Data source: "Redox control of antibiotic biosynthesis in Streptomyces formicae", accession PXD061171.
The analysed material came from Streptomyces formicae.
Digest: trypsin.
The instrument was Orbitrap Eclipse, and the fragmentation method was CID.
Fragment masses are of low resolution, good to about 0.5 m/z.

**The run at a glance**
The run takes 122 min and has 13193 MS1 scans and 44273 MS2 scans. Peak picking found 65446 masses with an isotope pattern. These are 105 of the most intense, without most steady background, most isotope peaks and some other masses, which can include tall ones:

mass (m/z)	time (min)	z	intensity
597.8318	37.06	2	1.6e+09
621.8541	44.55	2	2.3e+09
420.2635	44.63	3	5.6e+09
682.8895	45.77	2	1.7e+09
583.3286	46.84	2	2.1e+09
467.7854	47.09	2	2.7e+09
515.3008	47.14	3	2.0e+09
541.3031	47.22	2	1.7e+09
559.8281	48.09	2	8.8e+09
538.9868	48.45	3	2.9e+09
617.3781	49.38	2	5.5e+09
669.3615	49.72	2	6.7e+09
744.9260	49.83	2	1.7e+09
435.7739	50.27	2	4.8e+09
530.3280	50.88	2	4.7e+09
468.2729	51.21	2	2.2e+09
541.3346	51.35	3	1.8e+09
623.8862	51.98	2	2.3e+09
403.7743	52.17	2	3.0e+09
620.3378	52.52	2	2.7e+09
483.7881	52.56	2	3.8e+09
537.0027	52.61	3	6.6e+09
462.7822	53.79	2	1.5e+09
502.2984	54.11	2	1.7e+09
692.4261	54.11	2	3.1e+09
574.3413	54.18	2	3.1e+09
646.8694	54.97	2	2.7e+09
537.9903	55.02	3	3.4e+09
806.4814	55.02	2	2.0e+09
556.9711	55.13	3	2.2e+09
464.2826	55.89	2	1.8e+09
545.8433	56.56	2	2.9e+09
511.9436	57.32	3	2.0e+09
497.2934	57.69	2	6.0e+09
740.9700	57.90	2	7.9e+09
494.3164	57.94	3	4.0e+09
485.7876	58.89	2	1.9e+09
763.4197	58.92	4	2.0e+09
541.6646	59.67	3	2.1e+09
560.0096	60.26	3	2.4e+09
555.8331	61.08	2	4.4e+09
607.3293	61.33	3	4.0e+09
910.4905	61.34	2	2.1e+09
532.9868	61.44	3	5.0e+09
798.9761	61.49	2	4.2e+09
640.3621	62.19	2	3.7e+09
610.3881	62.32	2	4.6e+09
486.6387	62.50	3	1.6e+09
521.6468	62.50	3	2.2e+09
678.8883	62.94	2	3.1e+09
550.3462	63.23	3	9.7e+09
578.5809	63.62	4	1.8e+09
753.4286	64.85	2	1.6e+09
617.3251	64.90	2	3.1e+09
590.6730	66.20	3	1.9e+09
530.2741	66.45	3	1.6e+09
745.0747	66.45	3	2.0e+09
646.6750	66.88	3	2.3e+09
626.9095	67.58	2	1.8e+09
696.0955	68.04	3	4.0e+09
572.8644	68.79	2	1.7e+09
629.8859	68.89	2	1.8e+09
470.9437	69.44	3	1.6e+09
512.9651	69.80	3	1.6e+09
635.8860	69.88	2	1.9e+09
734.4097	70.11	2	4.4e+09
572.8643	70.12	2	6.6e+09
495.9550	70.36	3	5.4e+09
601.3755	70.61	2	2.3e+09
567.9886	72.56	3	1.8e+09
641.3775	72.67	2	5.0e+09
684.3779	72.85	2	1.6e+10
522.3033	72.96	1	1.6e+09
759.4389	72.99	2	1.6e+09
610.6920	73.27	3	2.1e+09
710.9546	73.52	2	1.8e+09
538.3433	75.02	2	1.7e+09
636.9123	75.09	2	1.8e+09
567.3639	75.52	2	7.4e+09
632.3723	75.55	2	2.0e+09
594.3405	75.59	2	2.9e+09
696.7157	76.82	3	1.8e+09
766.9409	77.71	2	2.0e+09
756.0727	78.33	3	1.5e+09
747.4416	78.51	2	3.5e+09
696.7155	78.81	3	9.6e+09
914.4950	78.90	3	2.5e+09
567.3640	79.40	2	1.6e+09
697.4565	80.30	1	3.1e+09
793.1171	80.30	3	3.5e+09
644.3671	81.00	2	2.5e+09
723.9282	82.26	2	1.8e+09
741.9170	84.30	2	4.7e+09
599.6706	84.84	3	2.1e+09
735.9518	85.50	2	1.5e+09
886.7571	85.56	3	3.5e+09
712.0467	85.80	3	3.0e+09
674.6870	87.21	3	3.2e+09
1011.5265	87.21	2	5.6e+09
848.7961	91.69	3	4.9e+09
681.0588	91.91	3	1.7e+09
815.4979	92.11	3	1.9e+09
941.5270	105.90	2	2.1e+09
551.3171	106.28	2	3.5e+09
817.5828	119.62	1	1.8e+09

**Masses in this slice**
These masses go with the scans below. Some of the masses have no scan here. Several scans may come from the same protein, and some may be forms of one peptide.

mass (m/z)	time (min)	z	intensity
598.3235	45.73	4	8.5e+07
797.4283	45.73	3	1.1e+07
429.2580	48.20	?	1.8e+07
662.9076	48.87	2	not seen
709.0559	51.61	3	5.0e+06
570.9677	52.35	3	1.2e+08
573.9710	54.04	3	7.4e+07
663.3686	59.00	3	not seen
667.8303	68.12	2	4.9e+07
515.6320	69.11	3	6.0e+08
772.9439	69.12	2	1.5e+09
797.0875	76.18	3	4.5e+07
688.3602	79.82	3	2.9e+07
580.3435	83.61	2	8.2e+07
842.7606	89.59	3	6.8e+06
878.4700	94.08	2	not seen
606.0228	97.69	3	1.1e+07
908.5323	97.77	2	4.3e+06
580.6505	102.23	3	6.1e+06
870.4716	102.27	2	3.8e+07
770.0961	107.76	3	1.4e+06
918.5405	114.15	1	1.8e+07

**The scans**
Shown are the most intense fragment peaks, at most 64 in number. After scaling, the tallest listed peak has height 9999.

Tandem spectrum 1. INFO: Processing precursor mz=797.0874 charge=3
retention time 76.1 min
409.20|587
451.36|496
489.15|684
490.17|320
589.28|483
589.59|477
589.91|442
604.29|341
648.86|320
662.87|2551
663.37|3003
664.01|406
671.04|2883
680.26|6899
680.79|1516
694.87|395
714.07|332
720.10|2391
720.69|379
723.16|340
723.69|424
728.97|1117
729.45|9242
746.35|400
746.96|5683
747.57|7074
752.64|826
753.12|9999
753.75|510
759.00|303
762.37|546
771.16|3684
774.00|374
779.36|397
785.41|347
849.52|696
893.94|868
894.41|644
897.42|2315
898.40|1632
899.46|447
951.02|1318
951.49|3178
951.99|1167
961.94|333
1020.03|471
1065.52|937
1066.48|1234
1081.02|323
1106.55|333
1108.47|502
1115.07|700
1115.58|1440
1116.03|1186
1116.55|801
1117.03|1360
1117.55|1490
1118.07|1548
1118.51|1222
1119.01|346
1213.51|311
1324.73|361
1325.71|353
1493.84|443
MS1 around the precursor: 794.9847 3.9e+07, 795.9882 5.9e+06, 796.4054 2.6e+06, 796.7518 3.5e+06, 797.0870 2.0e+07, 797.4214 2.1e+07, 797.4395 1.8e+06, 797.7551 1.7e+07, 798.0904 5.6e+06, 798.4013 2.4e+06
Best hit: [+304.2071]-YK[+304.2071]GGYFPAPPVDHFAD [0.70]
Annotated peaks:
| m/z | ion |
|---|---|
| 489.15 | y4+ |
| 589.59 | b5++ |
| 604.29 | y5+ |
| 663.37 | b6++ |
| 680.26 | b13+++ |
| 729.45 | b14+++ |
| 746.96 | b8++ |
| 753.12 | b15+++ |
| 893.94 | b11++ |
| 897.42 | y8+ |
| 898.40 | y8+ M+1 |
| 951.49 | b12++ |
| 1065.52 | y10+ |
| 1324.73 | b6+ |
| 1325.71 | b6+ M+1 |

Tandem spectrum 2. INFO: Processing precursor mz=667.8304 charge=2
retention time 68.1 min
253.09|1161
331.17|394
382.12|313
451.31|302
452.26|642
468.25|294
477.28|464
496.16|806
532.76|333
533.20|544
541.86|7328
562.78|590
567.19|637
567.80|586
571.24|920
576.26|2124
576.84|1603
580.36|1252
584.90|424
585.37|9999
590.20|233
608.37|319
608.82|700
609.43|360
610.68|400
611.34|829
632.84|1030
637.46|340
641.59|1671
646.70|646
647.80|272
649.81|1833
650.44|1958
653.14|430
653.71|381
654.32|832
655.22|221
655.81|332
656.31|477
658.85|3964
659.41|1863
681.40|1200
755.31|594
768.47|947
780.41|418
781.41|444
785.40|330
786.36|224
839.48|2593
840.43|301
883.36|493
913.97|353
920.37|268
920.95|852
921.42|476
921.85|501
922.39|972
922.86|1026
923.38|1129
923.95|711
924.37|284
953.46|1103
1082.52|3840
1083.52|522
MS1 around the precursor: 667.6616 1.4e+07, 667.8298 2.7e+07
Best hit: [+304.2071]-FQTSANESF [0.99]
Annotated peaks:
| m/z | ion |
|---|---|
| 253.09 | y2+ |
| 382.12 | y3+ |
| 452.26 | b1+ |
| 496.16 | y4+ |
| 567.19 | y5+ |
| 580.36 | b2+ |
| 654.32 | y6+ |
| 655.22 | y6+ M+1 |
| 658.85 | parent-H2O++ |
| 681.40 | b3+ |
| 755.31 | y7+ |
| 768.47 | b4+ |
| 839.48 | b5+ |
| 840.43 | b5+ M+1 |
| 883.36 | y8+ |
| 953.46 | b6+ |
| 1082.52 | b7+ |
| 1083.52 | b7+ M+1 |

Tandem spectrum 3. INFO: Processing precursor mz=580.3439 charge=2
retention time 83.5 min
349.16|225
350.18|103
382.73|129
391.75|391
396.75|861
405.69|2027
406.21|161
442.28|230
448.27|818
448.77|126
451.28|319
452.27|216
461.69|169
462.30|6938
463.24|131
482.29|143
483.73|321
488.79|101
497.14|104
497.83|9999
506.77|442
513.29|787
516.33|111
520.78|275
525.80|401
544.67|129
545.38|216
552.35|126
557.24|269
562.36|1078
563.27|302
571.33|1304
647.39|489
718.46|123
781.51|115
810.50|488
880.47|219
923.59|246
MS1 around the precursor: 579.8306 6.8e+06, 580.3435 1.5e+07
Best hit: [+304.2071]-HAPSLLAF [0.99]
Annotated peaks:
| m/z | ion |
|---|---|
| 349.16 | b4++ |
| 396.75 | b5-H2O++ |
| 405.69 | b5++ |
| 442.28 | b1+ |
| 462.30 | b6++ |
| 497.83 | b7++ |
| 513.29 | b2+ |
| 571.33 | parent-H2O++ |
| 647.39 | y6+ |
| 810.50 | b5+ |
| 923.59 | b6+ |

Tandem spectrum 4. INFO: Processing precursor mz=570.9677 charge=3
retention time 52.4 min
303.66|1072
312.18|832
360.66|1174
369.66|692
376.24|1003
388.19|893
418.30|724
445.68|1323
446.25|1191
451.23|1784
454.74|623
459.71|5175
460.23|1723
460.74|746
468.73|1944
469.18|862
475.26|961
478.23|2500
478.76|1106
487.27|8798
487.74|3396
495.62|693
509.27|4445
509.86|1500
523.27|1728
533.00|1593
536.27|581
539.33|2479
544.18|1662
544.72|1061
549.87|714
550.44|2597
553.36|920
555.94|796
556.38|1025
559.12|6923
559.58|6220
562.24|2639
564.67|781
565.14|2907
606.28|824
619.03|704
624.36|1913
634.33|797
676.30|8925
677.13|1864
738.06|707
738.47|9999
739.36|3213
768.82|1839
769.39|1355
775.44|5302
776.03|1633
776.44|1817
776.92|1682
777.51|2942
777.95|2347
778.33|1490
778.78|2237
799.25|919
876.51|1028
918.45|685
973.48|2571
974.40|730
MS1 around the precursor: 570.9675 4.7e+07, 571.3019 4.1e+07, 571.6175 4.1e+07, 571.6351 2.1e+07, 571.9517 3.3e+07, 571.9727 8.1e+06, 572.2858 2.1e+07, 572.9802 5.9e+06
Best hit: [+304.2071]-AFTNPTVNSYHR [0.99]
Annotated peaks:
| m/z | ion |
|---|---|
| 312.18 | y2+ |
| 369.66 | b4++ |
| 376.24 | b1+ |
| 388.19 | y6++ |
| 418.30 | b5++ |
| 459.71 | b6-H2O++ |
| 468.73 | b6++ |
| 475.26 | y3+ |
| 487.27 | y8++ |
| 509.27 | b7-H2O++ |
| 523.27 | b2+ |
| 544.72 | y9++ |
| 562.24 | y4+ |
| 565.14 | parent-H2O+++ |
| 619.03 | b9++ |
| 624.36 | b3+ |
| 676.30 | y5+ |
| 677.13 | y5+ M+1 |
| 738.47 | b4+ |
| 739.36 | b4+ M+1 |
| 768.82 | b11++ |
| 775.44 | y6+ |
| 876.51 | y7+ |
| 918.45 | b6-H2O+ |
| 973.48 | y8+ |
| 974.40 | y8+ M+1 |

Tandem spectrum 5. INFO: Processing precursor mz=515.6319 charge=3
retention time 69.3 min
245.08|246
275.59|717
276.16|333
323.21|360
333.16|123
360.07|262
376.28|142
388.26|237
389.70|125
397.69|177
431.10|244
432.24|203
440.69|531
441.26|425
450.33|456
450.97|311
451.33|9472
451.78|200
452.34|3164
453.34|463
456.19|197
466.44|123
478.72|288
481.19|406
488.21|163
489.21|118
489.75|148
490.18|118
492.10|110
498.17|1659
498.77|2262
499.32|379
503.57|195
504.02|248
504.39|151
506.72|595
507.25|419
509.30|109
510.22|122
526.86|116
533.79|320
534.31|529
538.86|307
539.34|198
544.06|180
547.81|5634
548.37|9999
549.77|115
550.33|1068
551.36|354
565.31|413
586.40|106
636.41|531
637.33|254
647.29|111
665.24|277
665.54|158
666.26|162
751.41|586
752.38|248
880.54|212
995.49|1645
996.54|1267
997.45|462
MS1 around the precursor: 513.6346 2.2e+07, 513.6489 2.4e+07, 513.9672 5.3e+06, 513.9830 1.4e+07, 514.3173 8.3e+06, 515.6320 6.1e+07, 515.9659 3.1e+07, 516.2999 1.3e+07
Best hit: [+304.2071]-FIADEDVK[+304.2071] [0.99]
Annotated peaks:
| m/z | ion |
|---|---|
| 440.69 | b5++ |
| 451.33 | y1+ |
| 498.17 | b6++ |
| 550.33 | y2+ |
| 551.36 | y2+ M+1 |
| 565.31 | b2+ |
| 636.41 | b3+ |
| 637.33 | b3+ M+1 |
| 751.41 | b4+ |
| 752.38 | b4+ M+1 |
| 880.54 | b5+ |
| 995.49 | b6+ |
| 996.54 | b6+ M+1 |

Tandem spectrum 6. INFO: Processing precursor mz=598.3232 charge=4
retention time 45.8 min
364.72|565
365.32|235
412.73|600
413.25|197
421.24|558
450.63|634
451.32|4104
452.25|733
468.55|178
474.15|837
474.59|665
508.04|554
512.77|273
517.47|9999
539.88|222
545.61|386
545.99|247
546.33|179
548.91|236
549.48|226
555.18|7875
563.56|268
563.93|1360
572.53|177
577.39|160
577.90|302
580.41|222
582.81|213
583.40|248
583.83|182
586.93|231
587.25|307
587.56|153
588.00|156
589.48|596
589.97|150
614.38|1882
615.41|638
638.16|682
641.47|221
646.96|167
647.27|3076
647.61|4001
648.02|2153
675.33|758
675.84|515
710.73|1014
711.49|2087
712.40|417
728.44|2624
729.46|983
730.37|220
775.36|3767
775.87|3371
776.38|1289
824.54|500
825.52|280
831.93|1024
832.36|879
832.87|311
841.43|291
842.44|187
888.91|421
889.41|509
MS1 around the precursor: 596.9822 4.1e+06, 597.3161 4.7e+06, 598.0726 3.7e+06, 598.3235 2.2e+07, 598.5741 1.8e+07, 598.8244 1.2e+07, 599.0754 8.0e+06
Best hit: [+304.2071]-QHHEVGTAGQAEINYK[+304.2071] [0.99]
Annotated peaks:
| m/z | ion |
|---|---|
| 451.32 | y1+ |
| 452.25 | y1+ M+1 |
| 517.47 | b12+++ |
| 555.18 | b13+++ |
| 614.38 | y2+ |
| 615.41 | y2+ M+1 |
| 647.61 | b15+++ |
| 710.73 | b11++ |
| 728.44 | y3+ |
| 729.46 | y3+ M+1 |
| 775.36 | b12++ |
| 831.93 | b13++ |
| 841.43 | y4+ |
| 842.44 | y4+ M+1 |

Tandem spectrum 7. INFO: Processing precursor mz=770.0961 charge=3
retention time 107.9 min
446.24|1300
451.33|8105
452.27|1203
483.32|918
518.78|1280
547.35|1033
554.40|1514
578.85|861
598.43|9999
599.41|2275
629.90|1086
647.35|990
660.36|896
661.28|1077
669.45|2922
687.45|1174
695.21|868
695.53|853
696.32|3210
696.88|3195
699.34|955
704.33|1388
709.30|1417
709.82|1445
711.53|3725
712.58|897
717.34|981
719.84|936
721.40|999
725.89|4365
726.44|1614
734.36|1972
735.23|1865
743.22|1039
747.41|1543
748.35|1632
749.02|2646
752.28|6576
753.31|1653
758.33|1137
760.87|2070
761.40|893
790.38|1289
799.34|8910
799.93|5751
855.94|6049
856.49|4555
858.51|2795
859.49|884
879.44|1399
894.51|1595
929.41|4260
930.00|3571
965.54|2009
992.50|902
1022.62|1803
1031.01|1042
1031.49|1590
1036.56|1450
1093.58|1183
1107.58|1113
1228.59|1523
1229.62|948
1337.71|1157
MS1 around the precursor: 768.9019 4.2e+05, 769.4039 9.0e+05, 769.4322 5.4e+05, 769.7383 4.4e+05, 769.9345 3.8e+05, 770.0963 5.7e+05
Best hit: [+304.2071]-FN[+0.9840]TLLAAADDLM[+15.9949]LFK[+304.2071] [0.85]
Annotated peaks:
| m/z | ion |
|---|---|
| 451.33 | y1+ |
| 518.78 | b7++ |
| 554.40 | b8++ |
| 598.43 | y2+ |
| 599.41 | y2+ M+1 |
| 660.36 | b10-H2O++ |
| 669.45 | b10++ |
| 711.53 | y3+ |
| 712.58 | y3+ M+1 |
| 725.89 | b11++ |
| 790.38 | b12-H2O++ |
| 799.34 | b12++ |
| 855.94 | b13++ |
| 858.51 | y4+ |
| 859.49 | y4+ M+1 |
| 894.51 | b5+ |
| 929.41 | b14++ or y14++ |
| 965.54 | b6+ |
| 1036.56 | b7+ |
| 1107.58 | b8+ |
| 1337.71 | b10+ |

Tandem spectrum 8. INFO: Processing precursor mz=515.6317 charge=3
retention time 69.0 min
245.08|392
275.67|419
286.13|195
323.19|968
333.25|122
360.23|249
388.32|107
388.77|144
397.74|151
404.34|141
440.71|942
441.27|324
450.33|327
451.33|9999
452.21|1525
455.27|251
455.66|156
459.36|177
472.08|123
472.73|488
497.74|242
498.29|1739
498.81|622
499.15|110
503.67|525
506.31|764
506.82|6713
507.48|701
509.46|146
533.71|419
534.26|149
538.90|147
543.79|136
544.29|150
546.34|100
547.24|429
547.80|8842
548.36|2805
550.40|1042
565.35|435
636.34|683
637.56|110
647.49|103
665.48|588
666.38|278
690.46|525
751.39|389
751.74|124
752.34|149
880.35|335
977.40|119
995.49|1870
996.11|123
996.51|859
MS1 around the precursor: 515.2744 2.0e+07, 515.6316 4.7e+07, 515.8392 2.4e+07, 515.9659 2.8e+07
Same precursor as scan 5 and at about the same time. Recurring here: scan 5's b3+, b4+, b5+, b5++, b6+, b6++, y1+ and y2+.
Best hit: [+304.2071]-FIADEDVK[+304.2071] [0.99]
Annotated peaks:
| m/z | ion |
|---|---|
| 275.67 | y2++ |
| 440.71 | b5++ |
| 451.33 | y1+ |
| 455.27 | y5++ |
| 498.29 | b6++ |
| 547.80 | b7++ or y7++ |
| 550.40 | y2+ |
| 565.35 | b2+ |
| 636.34 | b3+ |
| 665.48 | y3+ |
| 666.38 | y3+ M+1 |
| 751.39 | b4+ |
| 880.35 | b5+ |
| 995.49 | b6+ |

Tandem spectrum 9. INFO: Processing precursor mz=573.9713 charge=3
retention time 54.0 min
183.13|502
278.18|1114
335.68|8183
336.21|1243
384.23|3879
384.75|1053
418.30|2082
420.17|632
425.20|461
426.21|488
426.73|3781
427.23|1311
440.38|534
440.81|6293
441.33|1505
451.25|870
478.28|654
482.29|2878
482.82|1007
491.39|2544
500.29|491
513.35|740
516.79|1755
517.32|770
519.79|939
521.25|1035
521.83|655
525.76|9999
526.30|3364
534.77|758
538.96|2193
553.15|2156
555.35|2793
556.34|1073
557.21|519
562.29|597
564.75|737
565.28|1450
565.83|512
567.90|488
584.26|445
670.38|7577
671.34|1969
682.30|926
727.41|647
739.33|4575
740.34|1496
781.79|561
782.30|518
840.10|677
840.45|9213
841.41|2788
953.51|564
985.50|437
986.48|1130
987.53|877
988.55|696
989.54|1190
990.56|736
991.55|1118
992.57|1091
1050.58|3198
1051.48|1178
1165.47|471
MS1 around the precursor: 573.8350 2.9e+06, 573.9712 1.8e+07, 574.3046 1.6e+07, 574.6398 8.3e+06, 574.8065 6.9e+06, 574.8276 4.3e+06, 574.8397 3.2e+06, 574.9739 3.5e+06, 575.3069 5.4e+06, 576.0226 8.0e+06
Best hit: [+304.2071]-IHDPITGEQYSR [0.99]
Annotated peaks:
| m/z | ion |
|---|---|
| 278.18 | b2++ |
| 335.68 | b3++ |
| 384.23 | b4++ |
| 418.30 | b1+ |
| 425.20 | y3+ |
| 440.81 | b5++ |
| 482.29 | b6-H2O++ |
| 491.39 | b6++ |
| 516.79 | y9-H2O++ |
| 519.79 | b7++ |
| 525.76 | y9++ |
| 553.15 | y4+ |
| 555.35 | b2+ |
| 556.34 | b2+ M+1 |
| 584.26 | b8++ |
| 670.38 | b3+ |
| 671.34 | b3+ M+1 |
| 682.30 | y5+ |
| 739.33 | y6+ |
| 740.34 | y6+ M+1 |
| 840.45 | y7+ |
| 841.41 | y7+ M+1 |
| 953.51 | y8+ |
| 1050.58 | y9+ |
| 1051.48 | y9+ M+1 |
| 1165.47 | y10+ |

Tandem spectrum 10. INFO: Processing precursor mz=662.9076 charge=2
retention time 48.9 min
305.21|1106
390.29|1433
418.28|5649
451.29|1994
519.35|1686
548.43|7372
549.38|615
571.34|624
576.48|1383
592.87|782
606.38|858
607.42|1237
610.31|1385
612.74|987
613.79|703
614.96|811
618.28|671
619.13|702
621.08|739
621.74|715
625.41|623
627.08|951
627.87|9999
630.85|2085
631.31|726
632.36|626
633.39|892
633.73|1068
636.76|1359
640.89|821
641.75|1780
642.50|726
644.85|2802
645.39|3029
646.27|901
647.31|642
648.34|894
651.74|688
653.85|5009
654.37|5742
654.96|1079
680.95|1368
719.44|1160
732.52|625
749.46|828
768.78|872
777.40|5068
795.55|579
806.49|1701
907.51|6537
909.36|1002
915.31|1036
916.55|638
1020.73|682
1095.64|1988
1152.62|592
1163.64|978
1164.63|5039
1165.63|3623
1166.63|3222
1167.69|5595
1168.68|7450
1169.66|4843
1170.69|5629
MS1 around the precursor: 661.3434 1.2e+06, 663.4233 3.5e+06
Best hit: [+304.2071]-ITGSNPK[+304.2071] [0.95]
Annotated peaks:
| m/z | ion |
|---|---|
| 390.29 | a1+ |
| 418.28 | b1+ |
| 451.29 | y1+ |
| 519.35 | b2+ |
| 548.43 | y2+ or a3+ |
| 576.48 | b3+ |
| 645.39 | b4-H2O+ or y3-NH3+ |
| 654.37 | parent-H2O++ |
| 732.52 | y4-NH3+ |
| 749.46 | y4+ |
| 777.40 | b5+ |
| 806.49 | y5+ |
| 907.51 | y6+ |

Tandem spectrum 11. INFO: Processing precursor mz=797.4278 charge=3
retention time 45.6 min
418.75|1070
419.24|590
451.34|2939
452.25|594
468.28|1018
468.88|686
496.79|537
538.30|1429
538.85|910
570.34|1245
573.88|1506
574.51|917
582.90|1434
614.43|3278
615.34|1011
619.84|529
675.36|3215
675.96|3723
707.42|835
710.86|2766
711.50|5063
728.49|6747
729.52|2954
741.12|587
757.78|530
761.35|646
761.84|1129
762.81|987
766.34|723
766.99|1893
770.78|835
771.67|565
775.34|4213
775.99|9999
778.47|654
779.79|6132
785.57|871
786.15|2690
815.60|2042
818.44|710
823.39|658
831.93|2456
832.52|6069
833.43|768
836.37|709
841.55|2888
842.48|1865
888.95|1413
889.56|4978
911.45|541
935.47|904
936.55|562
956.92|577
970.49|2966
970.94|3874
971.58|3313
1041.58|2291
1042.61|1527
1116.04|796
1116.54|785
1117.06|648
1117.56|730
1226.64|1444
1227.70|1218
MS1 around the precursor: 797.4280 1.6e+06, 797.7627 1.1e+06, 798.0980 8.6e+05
Same neutral mass as scan 6, at another charge and at about the same time. The peaks in common include scan 6's b11++, b12++, b13++, y1+, y2+, y3+ and y4+.
Best hit: [+304.2071]-QHHEVGTAGQAEINYK[+304.2071] [0.99]
Annotated peaks:
| m/z | ion |
|---|---|
| 418.75 | b4++ |
| 451.34 | y1+ |
| 452.25 | y1+ M+1 |
| 468.28 | b5++ |
| 496.79 | b6++ |
| 570.34 | b2+ |
| 573.88 | b8-H2O++ |
| 582.90 | b8++ |
| 614.43 | y2+ |
| 615.34 | y2+ M+1 |
| 675.36 | b10++ |
| 707.42 | b3+ |
| 710.86 | b11++ |
| 728.49 | y3+ |
| 729.52 | y3+ M+1 |
| 775.34 | b12++ |
| 818.44 | b4-H2O+ |
| 831.93 | b13++ |
| 836.37 | b4+ |
| 841.55 | y4+ |
| 888.95 | b14++ |
| 935.47 | b5+ |
| 936.55 | b5+ M+1 |
| 970.94 | b15++ |
| 1041.58 | y6+ |
| 1042.61 | y6+ M+1 |
| 1226.64 | y8+ |
| 1227.70 | y8+ M+1 |

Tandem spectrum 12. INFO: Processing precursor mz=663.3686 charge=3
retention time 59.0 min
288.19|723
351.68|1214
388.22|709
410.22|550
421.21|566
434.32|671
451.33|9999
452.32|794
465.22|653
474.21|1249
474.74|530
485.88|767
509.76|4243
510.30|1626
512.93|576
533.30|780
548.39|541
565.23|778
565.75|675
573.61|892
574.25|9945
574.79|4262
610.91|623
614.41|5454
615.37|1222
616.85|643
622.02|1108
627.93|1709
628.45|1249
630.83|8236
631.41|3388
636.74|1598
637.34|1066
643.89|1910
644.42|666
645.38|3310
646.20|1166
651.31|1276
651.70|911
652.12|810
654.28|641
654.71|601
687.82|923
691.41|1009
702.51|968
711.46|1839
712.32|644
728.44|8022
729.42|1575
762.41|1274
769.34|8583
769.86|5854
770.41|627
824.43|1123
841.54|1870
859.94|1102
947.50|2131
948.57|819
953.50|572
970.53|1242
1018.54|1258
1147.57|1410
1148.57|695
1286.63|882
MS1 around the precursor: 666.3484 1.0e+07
Against scan 11, this peptide measures about 402.18 Da lighter. Recurring here: scan 11's y1+, y2+, y3+ and y4+. Shifted by that mass, divided by the ion's charge: that scan's b5+ to 533.30 (b2+ here), b10++ to 474.21 (b7++ here), b11++ to 509.76 (b8++ here), b12++ to 574.25 (b9++ here), b13++ to 630.83 (b10++ here).
Best hit: [+304.2071]-EVGTAGQAEINYK[+304.2071] [0.99]
Annotated peaks:
| m/z | ion |
|---|---|
| 410.22 | b6++ |
| 421.21 | y4++ |
| 451.33 | y1+ |
| 452.32 | y1+ M+1 |
| 465.22 | b7-H2O++ |
| 474.21 | b7++ |
| 485.88 | y5++ |
| 509.76 | b8++ |
| 533.30 | b2+ |
| 565.23 | b9-H2O++ |
| 574.25 | b9++ |
| 614.41 | y2+ |
| 615.37 | y2+ M+1 |
| 622.02 | b10-H2O++ |
| 630.83 | b10++ |
| 687.82 | b11++ |
| 691.41 | b4+ |
| 711.46 | y3-NH3+ |
| 712.32 | y3-NH3+ M+1 |
| 728.44 | y3+ |
| 729.42 | y3+ M+1 |
| 762.41 | b5+ |
| 769.34 | b12++ |
| 824.43 | y4-NH3+ |
| 841.54 | y4+ |
| 947.50 | b7+ |
| 948.57 | b7+ M+1 |
| 953.50 | y5-NH3+ |
| 970.53 | y5+ |
| 1018.54 | b8+ |
| 1147.57 | b9+ |
| 1148.57 | b9+ M+1 |

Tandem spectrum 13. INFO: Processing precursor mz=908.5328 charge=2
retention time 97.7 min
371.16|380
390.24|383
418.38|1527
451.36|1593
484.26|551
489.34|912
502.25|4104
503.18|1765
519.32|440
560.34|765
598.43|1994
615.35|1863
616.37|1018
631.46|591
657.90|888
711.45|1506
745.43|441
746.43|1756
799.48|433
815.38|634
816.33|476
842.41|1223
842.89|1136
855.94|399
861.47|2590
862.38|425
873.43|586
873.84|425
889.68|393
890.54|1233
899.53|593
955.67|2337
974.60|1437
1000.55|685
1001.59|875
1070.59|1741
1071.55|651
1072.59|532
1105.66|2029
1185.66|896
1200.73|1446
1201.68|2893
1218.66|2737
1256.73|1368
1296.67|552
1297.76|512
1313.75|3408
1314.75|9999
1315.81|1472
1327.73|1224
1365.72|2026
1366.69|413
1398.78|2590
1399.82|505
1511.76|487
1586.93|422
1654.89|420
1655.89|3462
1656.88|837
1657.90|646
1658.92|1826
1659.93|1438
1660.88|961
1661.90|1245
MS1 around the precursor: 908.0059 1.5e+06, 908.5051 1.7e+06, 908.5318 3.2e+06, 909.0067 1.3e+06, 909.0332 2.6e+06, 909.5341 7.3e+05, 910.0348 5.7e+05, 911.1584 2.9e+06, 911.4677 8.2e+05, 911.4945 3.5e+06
Relative to scan 7, the neutral mass is about 492.22 Da lighter. Shared peaks include scan 7's y1+, y2+ and y3+.
Best hit: [+304.2071]-LAAADDLMLFK[+304.2071] [0.99]
Annotated peaks:
| m/z | ion |
|---|---|
| 390.24 | a1+ |
| 418.38 | b1+ |
| 451.36 | y1+ |
| 489.34 | b2+ |
| 560.34 | b3+ |
| 598.43 | y2+ |
| 631.46 | b4+ |
| 711.45 | y3+ |
| 746.43 | b5+ |
| 842.41 | y4+ |
| 861.47 | b6+ |
| 862.38 | b6+ M+1 |
| 899.53 | parent-H2O++ |
| 955.67 | y5+ |
| 974.60 | b7+ |
| 1070.59 | y6+ |
| 1071.55 | y6+ M+1 |
| 1105.66 | b8+ |
| 1185.66 | y7+ |
| 1200.73 | b9-H2O+ |
| 1218.66 | b9+ |
| 1256.73 | y8+ |
| 1327.73 | y9+ |
| 1365.72 | b10+ |
| 1366.69 | b10+ M+1 |
| 1398.78 | y10+ |
| 1399.82 | y10+ M+1 |

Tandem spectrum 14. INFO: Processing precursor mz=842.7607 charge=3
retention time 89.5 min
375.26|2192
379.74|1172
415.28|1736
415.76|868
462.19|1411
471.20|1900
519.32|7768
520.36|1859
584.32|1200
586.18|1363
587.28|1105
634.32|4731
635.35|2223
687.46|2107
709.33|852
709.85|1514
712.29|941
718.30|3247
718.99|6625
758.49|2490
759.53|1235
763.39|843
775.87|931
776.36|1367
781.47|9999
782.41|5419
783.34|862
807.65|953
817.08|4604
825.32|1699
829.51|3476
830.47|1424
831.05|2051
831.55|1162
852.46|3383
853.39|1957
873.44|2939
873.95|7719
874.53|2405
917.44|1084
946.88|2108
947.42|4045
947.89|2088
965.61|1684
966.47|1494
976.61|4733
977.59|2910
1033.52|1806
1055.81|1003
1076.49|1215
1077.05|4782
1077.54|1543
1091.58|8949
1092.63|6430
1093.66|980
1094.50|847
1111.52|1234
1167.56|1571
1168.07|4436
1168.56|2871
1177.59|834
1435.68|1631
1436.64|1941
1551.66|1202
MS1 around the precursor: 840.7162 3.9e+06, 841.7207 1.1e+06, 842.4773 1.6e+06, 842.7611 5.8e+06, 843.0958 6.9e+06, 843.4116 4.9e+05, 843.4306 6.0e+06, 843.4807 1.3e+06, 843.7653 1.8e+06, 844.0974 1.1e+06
Best hit: [+304.2071]-TIPAAAFDPDEELAFDGSSIR [0.99]
Annotated peaks:
| m/z | ion |
|---|---|
| 375.26 | y3+ |
| 462.19 | y4+ |
| 519.32 | y5+ |
| 520.36 | y5+ M+1 |
| 634.32 | y6+ |
| 635.35 | y6+ M+1 |
| 687.46 | b4+ |
| 709.33 | y13-H2O++ |
| 718.30 | y13++ |
| 758.49 | b5+ |
| 759.53 | b5+ M+1 |
| 763.39 | y7-H2O+ |
| 775.87 | y14++ |
| 781.47 | y7+ or b12++ |
| 829.51 | b6+ |
| 830.47 | b6+ M+1 |
| 852.46 | y8+ |
| 853.39 | y8+ M+1 |
| 873.95 | b14++ |
| 946.88 | b15++ or y18-H2O++ |
| 965.61 | y9+ |
| 976.61 | b7+ |
| 977.59 | b7+ M+1 |
| 1077.54 | y10-NH3+ |
| 1091.58 | b8+ |
| 1092.63 | b8+ M+1 |
| 1167.56 | b20-H2O++ |
| 1435.68 | y13+ |

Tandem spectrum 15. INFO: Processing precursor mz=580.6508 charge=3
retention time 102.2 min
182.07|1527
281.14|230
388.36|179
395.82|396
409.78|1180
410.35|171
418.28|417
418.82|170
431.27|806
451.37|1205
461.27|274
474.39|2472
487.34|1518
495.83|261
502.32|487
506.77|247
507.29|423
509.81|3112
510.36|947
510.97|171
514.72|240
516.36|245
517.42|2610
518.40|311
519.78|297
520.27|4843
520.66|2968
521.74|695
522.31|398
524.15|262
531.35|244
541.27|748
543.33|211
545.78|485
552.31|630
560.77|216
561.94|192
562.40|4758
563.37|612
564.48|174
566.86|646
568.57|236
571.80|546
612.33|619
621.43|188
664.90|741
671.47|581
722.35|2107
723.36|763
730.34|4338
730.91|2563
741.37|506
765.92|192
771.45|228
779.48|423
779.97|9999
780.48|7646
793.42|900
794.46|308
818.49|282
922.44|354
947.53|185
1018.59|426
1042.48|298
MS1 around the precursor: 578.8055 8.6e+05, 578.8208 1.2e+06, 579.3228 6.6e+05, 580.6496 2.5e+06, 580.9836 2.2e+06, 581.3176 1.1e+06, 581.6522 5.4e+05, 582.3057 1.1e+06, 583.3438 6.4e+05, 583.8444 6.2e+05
Best hit: [+304.2071]-LVPGFEAPVNMVY [0.90]
Annotated peaks:
| m/z | ion |
|---|---|
| 182.07 | y1+ |
| 281.14 | y2+ |
| 409.78 | b5++ |
| 418.28 | b1+ |
| 474.39 | b6++ |
| 509.81 | b7++ |
| 517.42 | b2+ |
| 518.40 | b2+ M+1 |
| 664.90 | b10++ |
| 671.47 | b4+ |
| 722.35 | y6+ |
| 723.36 | y6+ M+1 |
| 730.34 | b11++ |
| 779.97 | b12++ |
| 793.42 | y7+ |
| 794.46 | y7+ M+1 |
| 818.49 | b5+ |
| 922.44 | y8+ |
| 947.53 | b6+ |
| 1018.59 | b7+ |

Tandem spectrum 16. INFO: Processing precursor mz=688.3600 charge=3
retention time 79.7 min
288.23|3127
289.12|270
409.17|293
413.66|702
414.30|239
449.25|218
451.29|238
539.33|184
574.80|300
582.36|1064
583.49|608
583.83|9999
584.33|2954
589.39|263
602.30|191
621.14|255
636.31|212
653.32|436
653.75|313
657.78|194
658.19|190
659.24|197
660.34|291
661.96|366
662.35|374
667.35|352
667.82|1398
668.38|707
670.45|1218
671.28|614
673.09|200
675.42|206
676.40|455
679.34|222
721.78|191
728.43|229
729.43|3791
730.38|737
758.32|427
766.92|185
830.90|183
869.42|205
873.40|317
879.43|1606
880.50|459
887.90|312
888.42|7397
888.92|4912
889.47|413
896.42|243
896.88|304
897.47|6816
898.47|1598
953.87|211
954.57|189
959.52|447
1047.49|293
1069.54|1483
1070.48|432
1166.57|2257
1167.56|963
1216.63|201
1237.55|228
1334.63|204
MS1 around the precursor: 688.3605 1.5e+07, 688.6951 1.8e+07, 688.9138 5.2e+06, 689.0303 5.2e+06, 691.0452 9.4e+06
Best hit: [+304.2071]-GGYFPAPPVDHFADLR [0.99]
Annotated peaks:
| m/z | ion |
|---|---|
| 288.23 | y2+ |
| 574.80 | y10-H2O++ |
| 582.36 | b3+ |
| 583.83 | y10++ |
| 653.32 | b10++ |
| 667.82 | y12++ |
| 729.43 | b4+ |
| 730.38 | b4+ M+1 |
| 758.32 | y6+ |
| 873.40 | y7+ |
| 879.43 | b6-H2O+ or b14-H2O++ |
| 888.42 | b14++ |
| 897.47 | b6+ |
| 898.47 | b6+ M+1 |
| 1069.54 | y9+ |
| 1070.48 | y9+ M+1 |
| 1166.57 | y10+ |
| 1167.56 | y10+ M+1 |
| 1237.55 | y11+ |
| 1334.63 | y12+ |

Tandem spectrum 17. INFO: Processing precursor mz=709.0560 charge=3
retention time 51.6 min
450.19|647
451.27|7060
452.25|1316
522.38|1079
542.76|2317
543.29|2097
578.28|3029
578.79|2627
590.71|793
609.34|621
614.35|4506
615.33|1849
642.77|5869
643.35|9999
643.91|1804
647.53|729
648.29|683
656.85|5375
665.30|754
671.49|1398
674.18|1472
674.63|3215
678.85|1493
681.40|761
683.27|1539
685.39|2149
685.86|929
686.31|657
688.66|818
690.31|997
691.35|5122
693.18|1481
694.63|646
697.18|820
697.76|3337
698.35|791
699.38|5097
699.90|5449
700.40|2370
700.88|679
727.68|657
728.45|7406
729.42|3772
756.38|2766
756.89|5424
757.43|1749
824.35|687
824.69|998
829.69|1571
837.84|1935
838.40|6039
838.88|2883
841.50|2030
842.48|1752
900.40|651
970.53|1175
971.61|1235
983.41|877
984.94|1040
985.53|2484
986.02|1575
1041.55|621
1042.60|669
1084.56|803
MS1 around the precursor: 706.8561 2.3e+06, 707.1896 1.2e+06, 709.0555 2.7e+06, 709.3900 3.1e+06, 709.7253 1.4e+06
Compared with scan 12, the neutral mass is about 137.06 Da heavier. The peaks in common include scan 12's y1+, y2+, y3+, y4+ and y5+. Moved by the same mass, divided by the ion's charge: scan 12's b7+ to 1084.56 (b8+ here), b7++ to 542.76 (b8++ here), b8++ to 578.28 (b9++ here), b9++ to 642.77 (b10++ here), b10++ to 699.38 (b11++ here).
Best hit: [+304.2071]-HEVGTAGQAEINYK[+304.2071] [0.99]
Annotated peaks:
| m/z | ion |
|---|---|
| 450.19 | b6++ |
| 451.27 | y1+ |
| 452.25 | y1+ M+1 |
| 542.76 | b8++ |
| 578.28 | b9++ |
| 614.35 | y2+ |
| 615.33 | y2+ M+1 |
| 642.77 | b10++ |
| 699.38 | b11++ |
| 728.45 | y3+ |
| 729.42 | y3+ M+1 |
| 756.89 | b12++ |
| 838.40 | b13++ |
| 841.50 | y4+ |
| 970.53 | y5+ |
| 1041.55 | y6+ |
| 1084.56 | b8+ |

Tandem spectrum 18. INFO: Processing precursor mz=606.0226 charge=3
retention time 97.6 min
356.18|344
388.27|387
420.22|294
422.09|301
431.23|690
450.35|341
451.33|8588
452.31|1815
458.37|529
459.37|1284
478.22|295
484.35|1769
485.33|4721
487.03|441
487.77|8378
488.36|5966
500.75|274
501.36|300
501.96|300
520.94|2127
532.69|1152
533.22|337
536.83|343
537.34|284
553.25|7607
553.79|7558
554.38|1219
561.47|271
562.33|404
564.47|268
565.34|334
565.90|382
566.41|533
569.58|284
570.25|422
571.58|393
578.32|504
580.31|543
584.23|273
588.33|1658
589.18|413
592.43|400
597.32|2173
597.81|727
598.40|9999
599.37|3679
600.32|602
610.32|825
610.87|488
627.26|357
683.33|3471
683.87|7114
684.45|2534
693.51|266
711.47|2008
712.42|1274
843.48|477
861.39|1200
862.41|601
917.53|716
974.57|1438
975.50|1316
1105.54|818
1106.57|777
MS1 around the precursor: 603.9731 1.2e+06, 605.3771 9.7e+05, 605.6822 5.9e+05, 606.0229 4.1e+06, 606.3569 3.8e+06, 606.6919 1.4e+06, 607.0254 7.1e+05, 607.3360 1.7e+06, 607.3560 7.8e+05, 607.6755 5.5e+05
The same neutral mass as scan 13, at another charge and at about the same time. Recurring here: scan 13's b6+, b7+, b8+, y1+, y2+ and y3+.
Best hit: [+304.2071]-LAAADDLMLFK[+304.2071] [0.99]
Annotated peaks:
| m/z | ion |
|---|---|
| 431.23 | b6++ |
| 451.33 | y1+ |
| 452.31 | y1+ M+1 |
| 487.77 | b7++ |
| 553.25 | b8++ |
| 598.40 | y2+ |
| 599.37 | y2+ M+1 |
| 610.32 | b9++ |
| 683.87 | b10++ |
| 693.51 | y3-H2O+ |
| 711.47 | y3+ |
| 843.48 | b6-H2O+ |
| 861.39 | b6+ |
| 862.41 | b6+ M+1 |
| 974.57 | b7+ |
| 1105.54 | b8+ |

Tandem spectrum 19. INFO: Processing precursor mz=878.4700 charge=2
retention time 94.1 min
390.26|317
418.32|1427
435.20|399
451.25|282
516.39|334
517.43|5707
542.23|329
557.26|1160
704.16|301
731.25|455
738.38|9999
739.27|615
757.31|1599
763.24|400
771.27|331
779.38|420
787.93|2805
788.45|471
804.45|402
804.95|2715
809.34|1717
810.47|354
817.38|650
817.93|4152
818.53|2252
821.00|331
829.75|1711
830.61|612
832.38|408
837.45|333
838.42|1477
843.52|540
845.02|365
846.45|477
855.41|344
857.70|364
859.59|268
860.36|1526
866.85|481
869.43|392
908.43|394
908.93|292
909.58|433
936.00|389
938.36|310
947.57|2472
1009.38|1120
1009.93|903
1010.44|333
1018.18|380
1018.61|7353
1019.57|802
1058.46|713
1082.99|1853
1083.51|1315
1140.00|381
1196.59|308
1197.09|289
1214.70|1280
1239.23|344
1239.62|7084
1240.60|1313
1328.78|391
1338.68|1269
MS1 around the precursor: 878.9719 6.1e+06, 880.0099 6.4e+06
Relative to scan 15, the neutral mass is about 15.99 Da heavier. The peaks in common include scan 15's b1+, b2+, b5+, b6+ and b7+. Moved by the same mass: that scan's y6+ to 738.38, y7+ to 809.34, y8+ to 938.36.
Best hit: [+304.2071]-LVPGFEAPVNM[+15.9949]VY [0.99]
Annotated peaks:
| m/z | ion |
|---|---|
| 390.26 | a1+ |
| 418.32 | b1+ |
| 517.43 | b2+ |
| 542.23 | y4+ |
| 738.38 | y6+ |
| 739.27 | y6+ M+1 |
| 809.34 | y7+ |
| 810.47 | y7+ M+1 |
| 818.53 | b5+ |
| 938.36 | y8+ |
| 947.57 | b6+ |
| 1018.61 | b7+ |
| 1019.57 | b7+ M+1 |
| 1214.70 | b9+ |
| 1239.62 | y11+ |
| 1240.60 | y11+ M+1 |
| 1328.78 | b10+ |
| 1338.68 | y12+ |

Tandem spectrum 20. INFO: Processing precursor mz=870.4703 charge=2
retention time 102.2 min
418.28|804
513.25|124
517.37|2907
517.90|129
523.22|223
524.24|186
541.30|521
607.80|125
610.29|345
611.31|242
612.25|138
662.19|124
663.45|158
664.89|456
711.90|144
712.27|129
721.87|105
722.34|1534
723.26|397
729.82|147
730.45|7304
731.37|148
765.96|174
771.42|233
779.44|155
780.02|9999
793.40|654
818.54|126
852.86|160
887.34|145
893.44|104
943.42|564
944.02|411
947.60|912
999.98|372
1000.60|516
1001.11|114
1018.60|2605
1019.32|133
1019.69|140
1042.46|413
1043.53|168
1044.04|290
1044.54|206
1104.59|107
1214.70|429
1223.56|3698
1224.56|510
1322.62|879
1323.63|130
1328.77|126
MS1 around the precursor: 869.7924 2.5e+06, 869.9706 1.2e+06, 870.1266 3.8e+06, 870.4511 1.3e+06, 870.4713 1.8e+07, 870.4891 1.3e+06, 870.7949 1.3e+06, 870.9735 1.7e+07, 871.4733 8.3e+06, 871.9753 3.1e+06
Same neutral mass as scan 15, in a different charge state and at about the same time. The peaks in common include that scan's b1+, b2+, b6+, b7+, y6+ and y7+.
Best hit: [+304.2071]-LVPGFEAPVNMVY [0.99]
Annotated peaks:
| m/z | ion |
|---|---|
| 418.28 | b1+ |
| 517.37 | b2+ |
| 722.34 | y6+ |
| 723.26 | y6+ M+1 |
| 793.40 | y7+ |
| 947.60 | b6+ |
| 1000.60 | b7-H2O+ |
| 1018.60 | b7+ |
| 1214.70 | b9+ |
| 1223.56 | y11+ |
| 1224.56 | y11+ M+1 |
| 1322.62 | y12+ |
| 1323.63 | y12+ M+1 |
| 1328.77 | b10+ |

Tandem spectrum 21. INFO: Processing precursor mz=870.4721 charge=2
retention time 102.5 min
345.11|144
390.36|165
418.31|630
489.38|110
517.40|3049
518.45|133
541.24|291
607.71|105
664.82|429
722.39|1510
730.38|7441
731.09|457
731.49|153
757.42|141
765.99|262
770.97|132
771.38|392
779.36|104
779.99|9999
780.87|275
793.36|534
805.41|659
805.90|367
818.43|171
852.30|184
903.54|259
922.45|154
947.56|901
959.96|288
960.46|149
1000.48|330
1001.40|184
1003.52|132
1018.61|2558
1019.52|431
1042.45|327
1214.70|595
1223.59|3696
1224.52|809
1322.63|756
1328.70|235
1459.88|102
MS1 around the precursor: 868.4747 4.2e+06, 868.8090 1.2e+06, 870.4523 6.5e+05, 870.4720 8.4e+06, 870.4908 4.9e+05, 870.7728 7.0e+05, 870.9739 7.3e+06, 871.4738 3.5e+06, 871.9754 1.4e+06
The same neutral mass as scan 15, in a different charge state and at about the same time. The peaks in common include that scan's b1+, b2+, b6+, b7+, y6+ and y7+.
Best hit: [+304.2071]-LVPGFEAPVNMVY [0.99]
Annotated peaks:
| m/z | ion |
|---|---|
| 390.36 | a1+ |
| 418.31 | b1+ |
| 489.38 | a2+ |
| 517.40 | b2+ |
| 518.45 | b2+ M+1 |
| 722.39 | y6+ |
| 793.36 | y7+ |
| 947.56 | b6+ |
| 1000.48 | b7-H2O+ |
| 1001.40 | b7-H2O+ M+1 |
| 1018.61 | b7+ |
| 1019.52 | b7+ M+1 |
| 1214.70 | b9+ |
| 1223.59 | y11+ |
| 1224.52 | y11+ M+1 |
| 1322.63 | y12+ |
| 1328.70 | b10+ |
| 1459.88 | b11+ |

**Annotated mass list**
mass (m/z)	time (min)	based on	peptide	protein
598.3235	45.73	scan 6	[+304.2071]-QHHEVGTAGQAEINYK[+304.2071]	Glutamine synthetase (A0A291Q6Z0)
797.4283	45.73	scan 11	[+304.2071]-QHHEVGTAGQAEINYK[+304.2071]	Glutamine synthetase (A0A291Q6Z0)
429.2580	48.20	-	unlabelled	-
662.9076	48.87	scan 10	[+304.2071]-ITGSNPK[+304.2071]	Glutamine synthetase (A0A291Q6Z0)
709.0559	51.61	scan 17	[+304.2071]-HEVGTAGQAEINYK[+304.2071]	Glutamine synthetase (A0A291Q6Z0)
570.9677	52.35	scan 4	[+304.2071]-AFTNPTVNSYHR	Glutamine synthetase (A0A291Q6Z0)
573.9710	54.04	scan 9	[+304.2071]-IHDPITGEQYSR	Glutamine synthetase (A0A291Q6Z0)
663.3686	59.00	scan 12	[+304.2071]-EVGTAGQAEINYK[+304.2071]	Glutamine synthetase (A0A291Q6Z0)
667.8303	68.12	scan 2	[+304.2071]-FQTSANESF	Glutamine synthetase (A0A291Q6Z0)
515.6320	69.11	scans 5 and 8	[+304.2071]-FIADEDVK[+304.2071]	Glutamine synthetase (A0A291Q6Z0)
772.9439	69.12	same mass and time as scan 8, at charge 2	[+304.2071]-FIADEDVK[+304.2071]	Glutamine synthetase (A0A291Q6Z0)
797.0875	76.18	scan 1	[+304.2071]-YK[+304.2071]GGYFPAPPVDHFAD (uncertain)	Glutamine synthetase (A0A291Q6Z0), if the peptide is right
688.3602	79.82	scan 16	[+304.2071]-GGYFPAPPVDHFADLR	Glutamine synthetase (A0A291Q6Z0)
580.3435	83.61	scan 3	[+304.2071]-HAPSLLAF	Glutamine synthetase (A0A291Q6Z0)
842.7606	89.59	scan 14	[+304.2071]-TIPAAAFDPDEELAFDGSSIR	Glutamine synthetase (A0A291Q6Z0)
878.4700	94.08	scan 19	[+304.2071]-LVPGFEAPVNM[+15.9949]VY	Glutamine synthetase (A0A291Q6Z0)
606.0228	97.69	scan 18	[+304.2071]-LAAADDLMLFK[+304.2071]	Glutamine synthetase (A0A291Q6Z0)
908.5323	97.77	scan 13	[+304.2071]-LAAADDLMLFK[+304.2071]	Glutamine synthetase (A0A291Q6Z0)
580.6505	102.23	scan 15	[+304.2071]-LVPGFEAPVNMVY	Glutamine synthetase (A0A291Q6Z0)
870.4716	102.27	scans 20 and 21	[+304.2071]-LVPGFEAPVNMVY	Glutamine synthetase (A0A291Q6Z0)
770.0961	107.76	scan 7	[+304.2071]-FN[+0.9840]TLLAAADDLM[+15.9949]LFK[+304.2071]	Glutamine synthetase (A0A291Q6Z0)
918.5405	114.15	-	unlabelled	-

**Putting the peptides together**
- Scans 2, 3, 4, 5, 6, 7, 8, 9, 10, 11, 12, 13, 14, 15, 16, 17, 18, 19, 20 and 21: 14 peptides of Glutamine synthetase (KY5_2186, A0A291Q6Z0). These scans cover residues 12-19, 36-56, 92-103, 141-149, 176-191, 208-238, 304-334 and 347-353 of its 470 residues. Scan 1 may belong here too.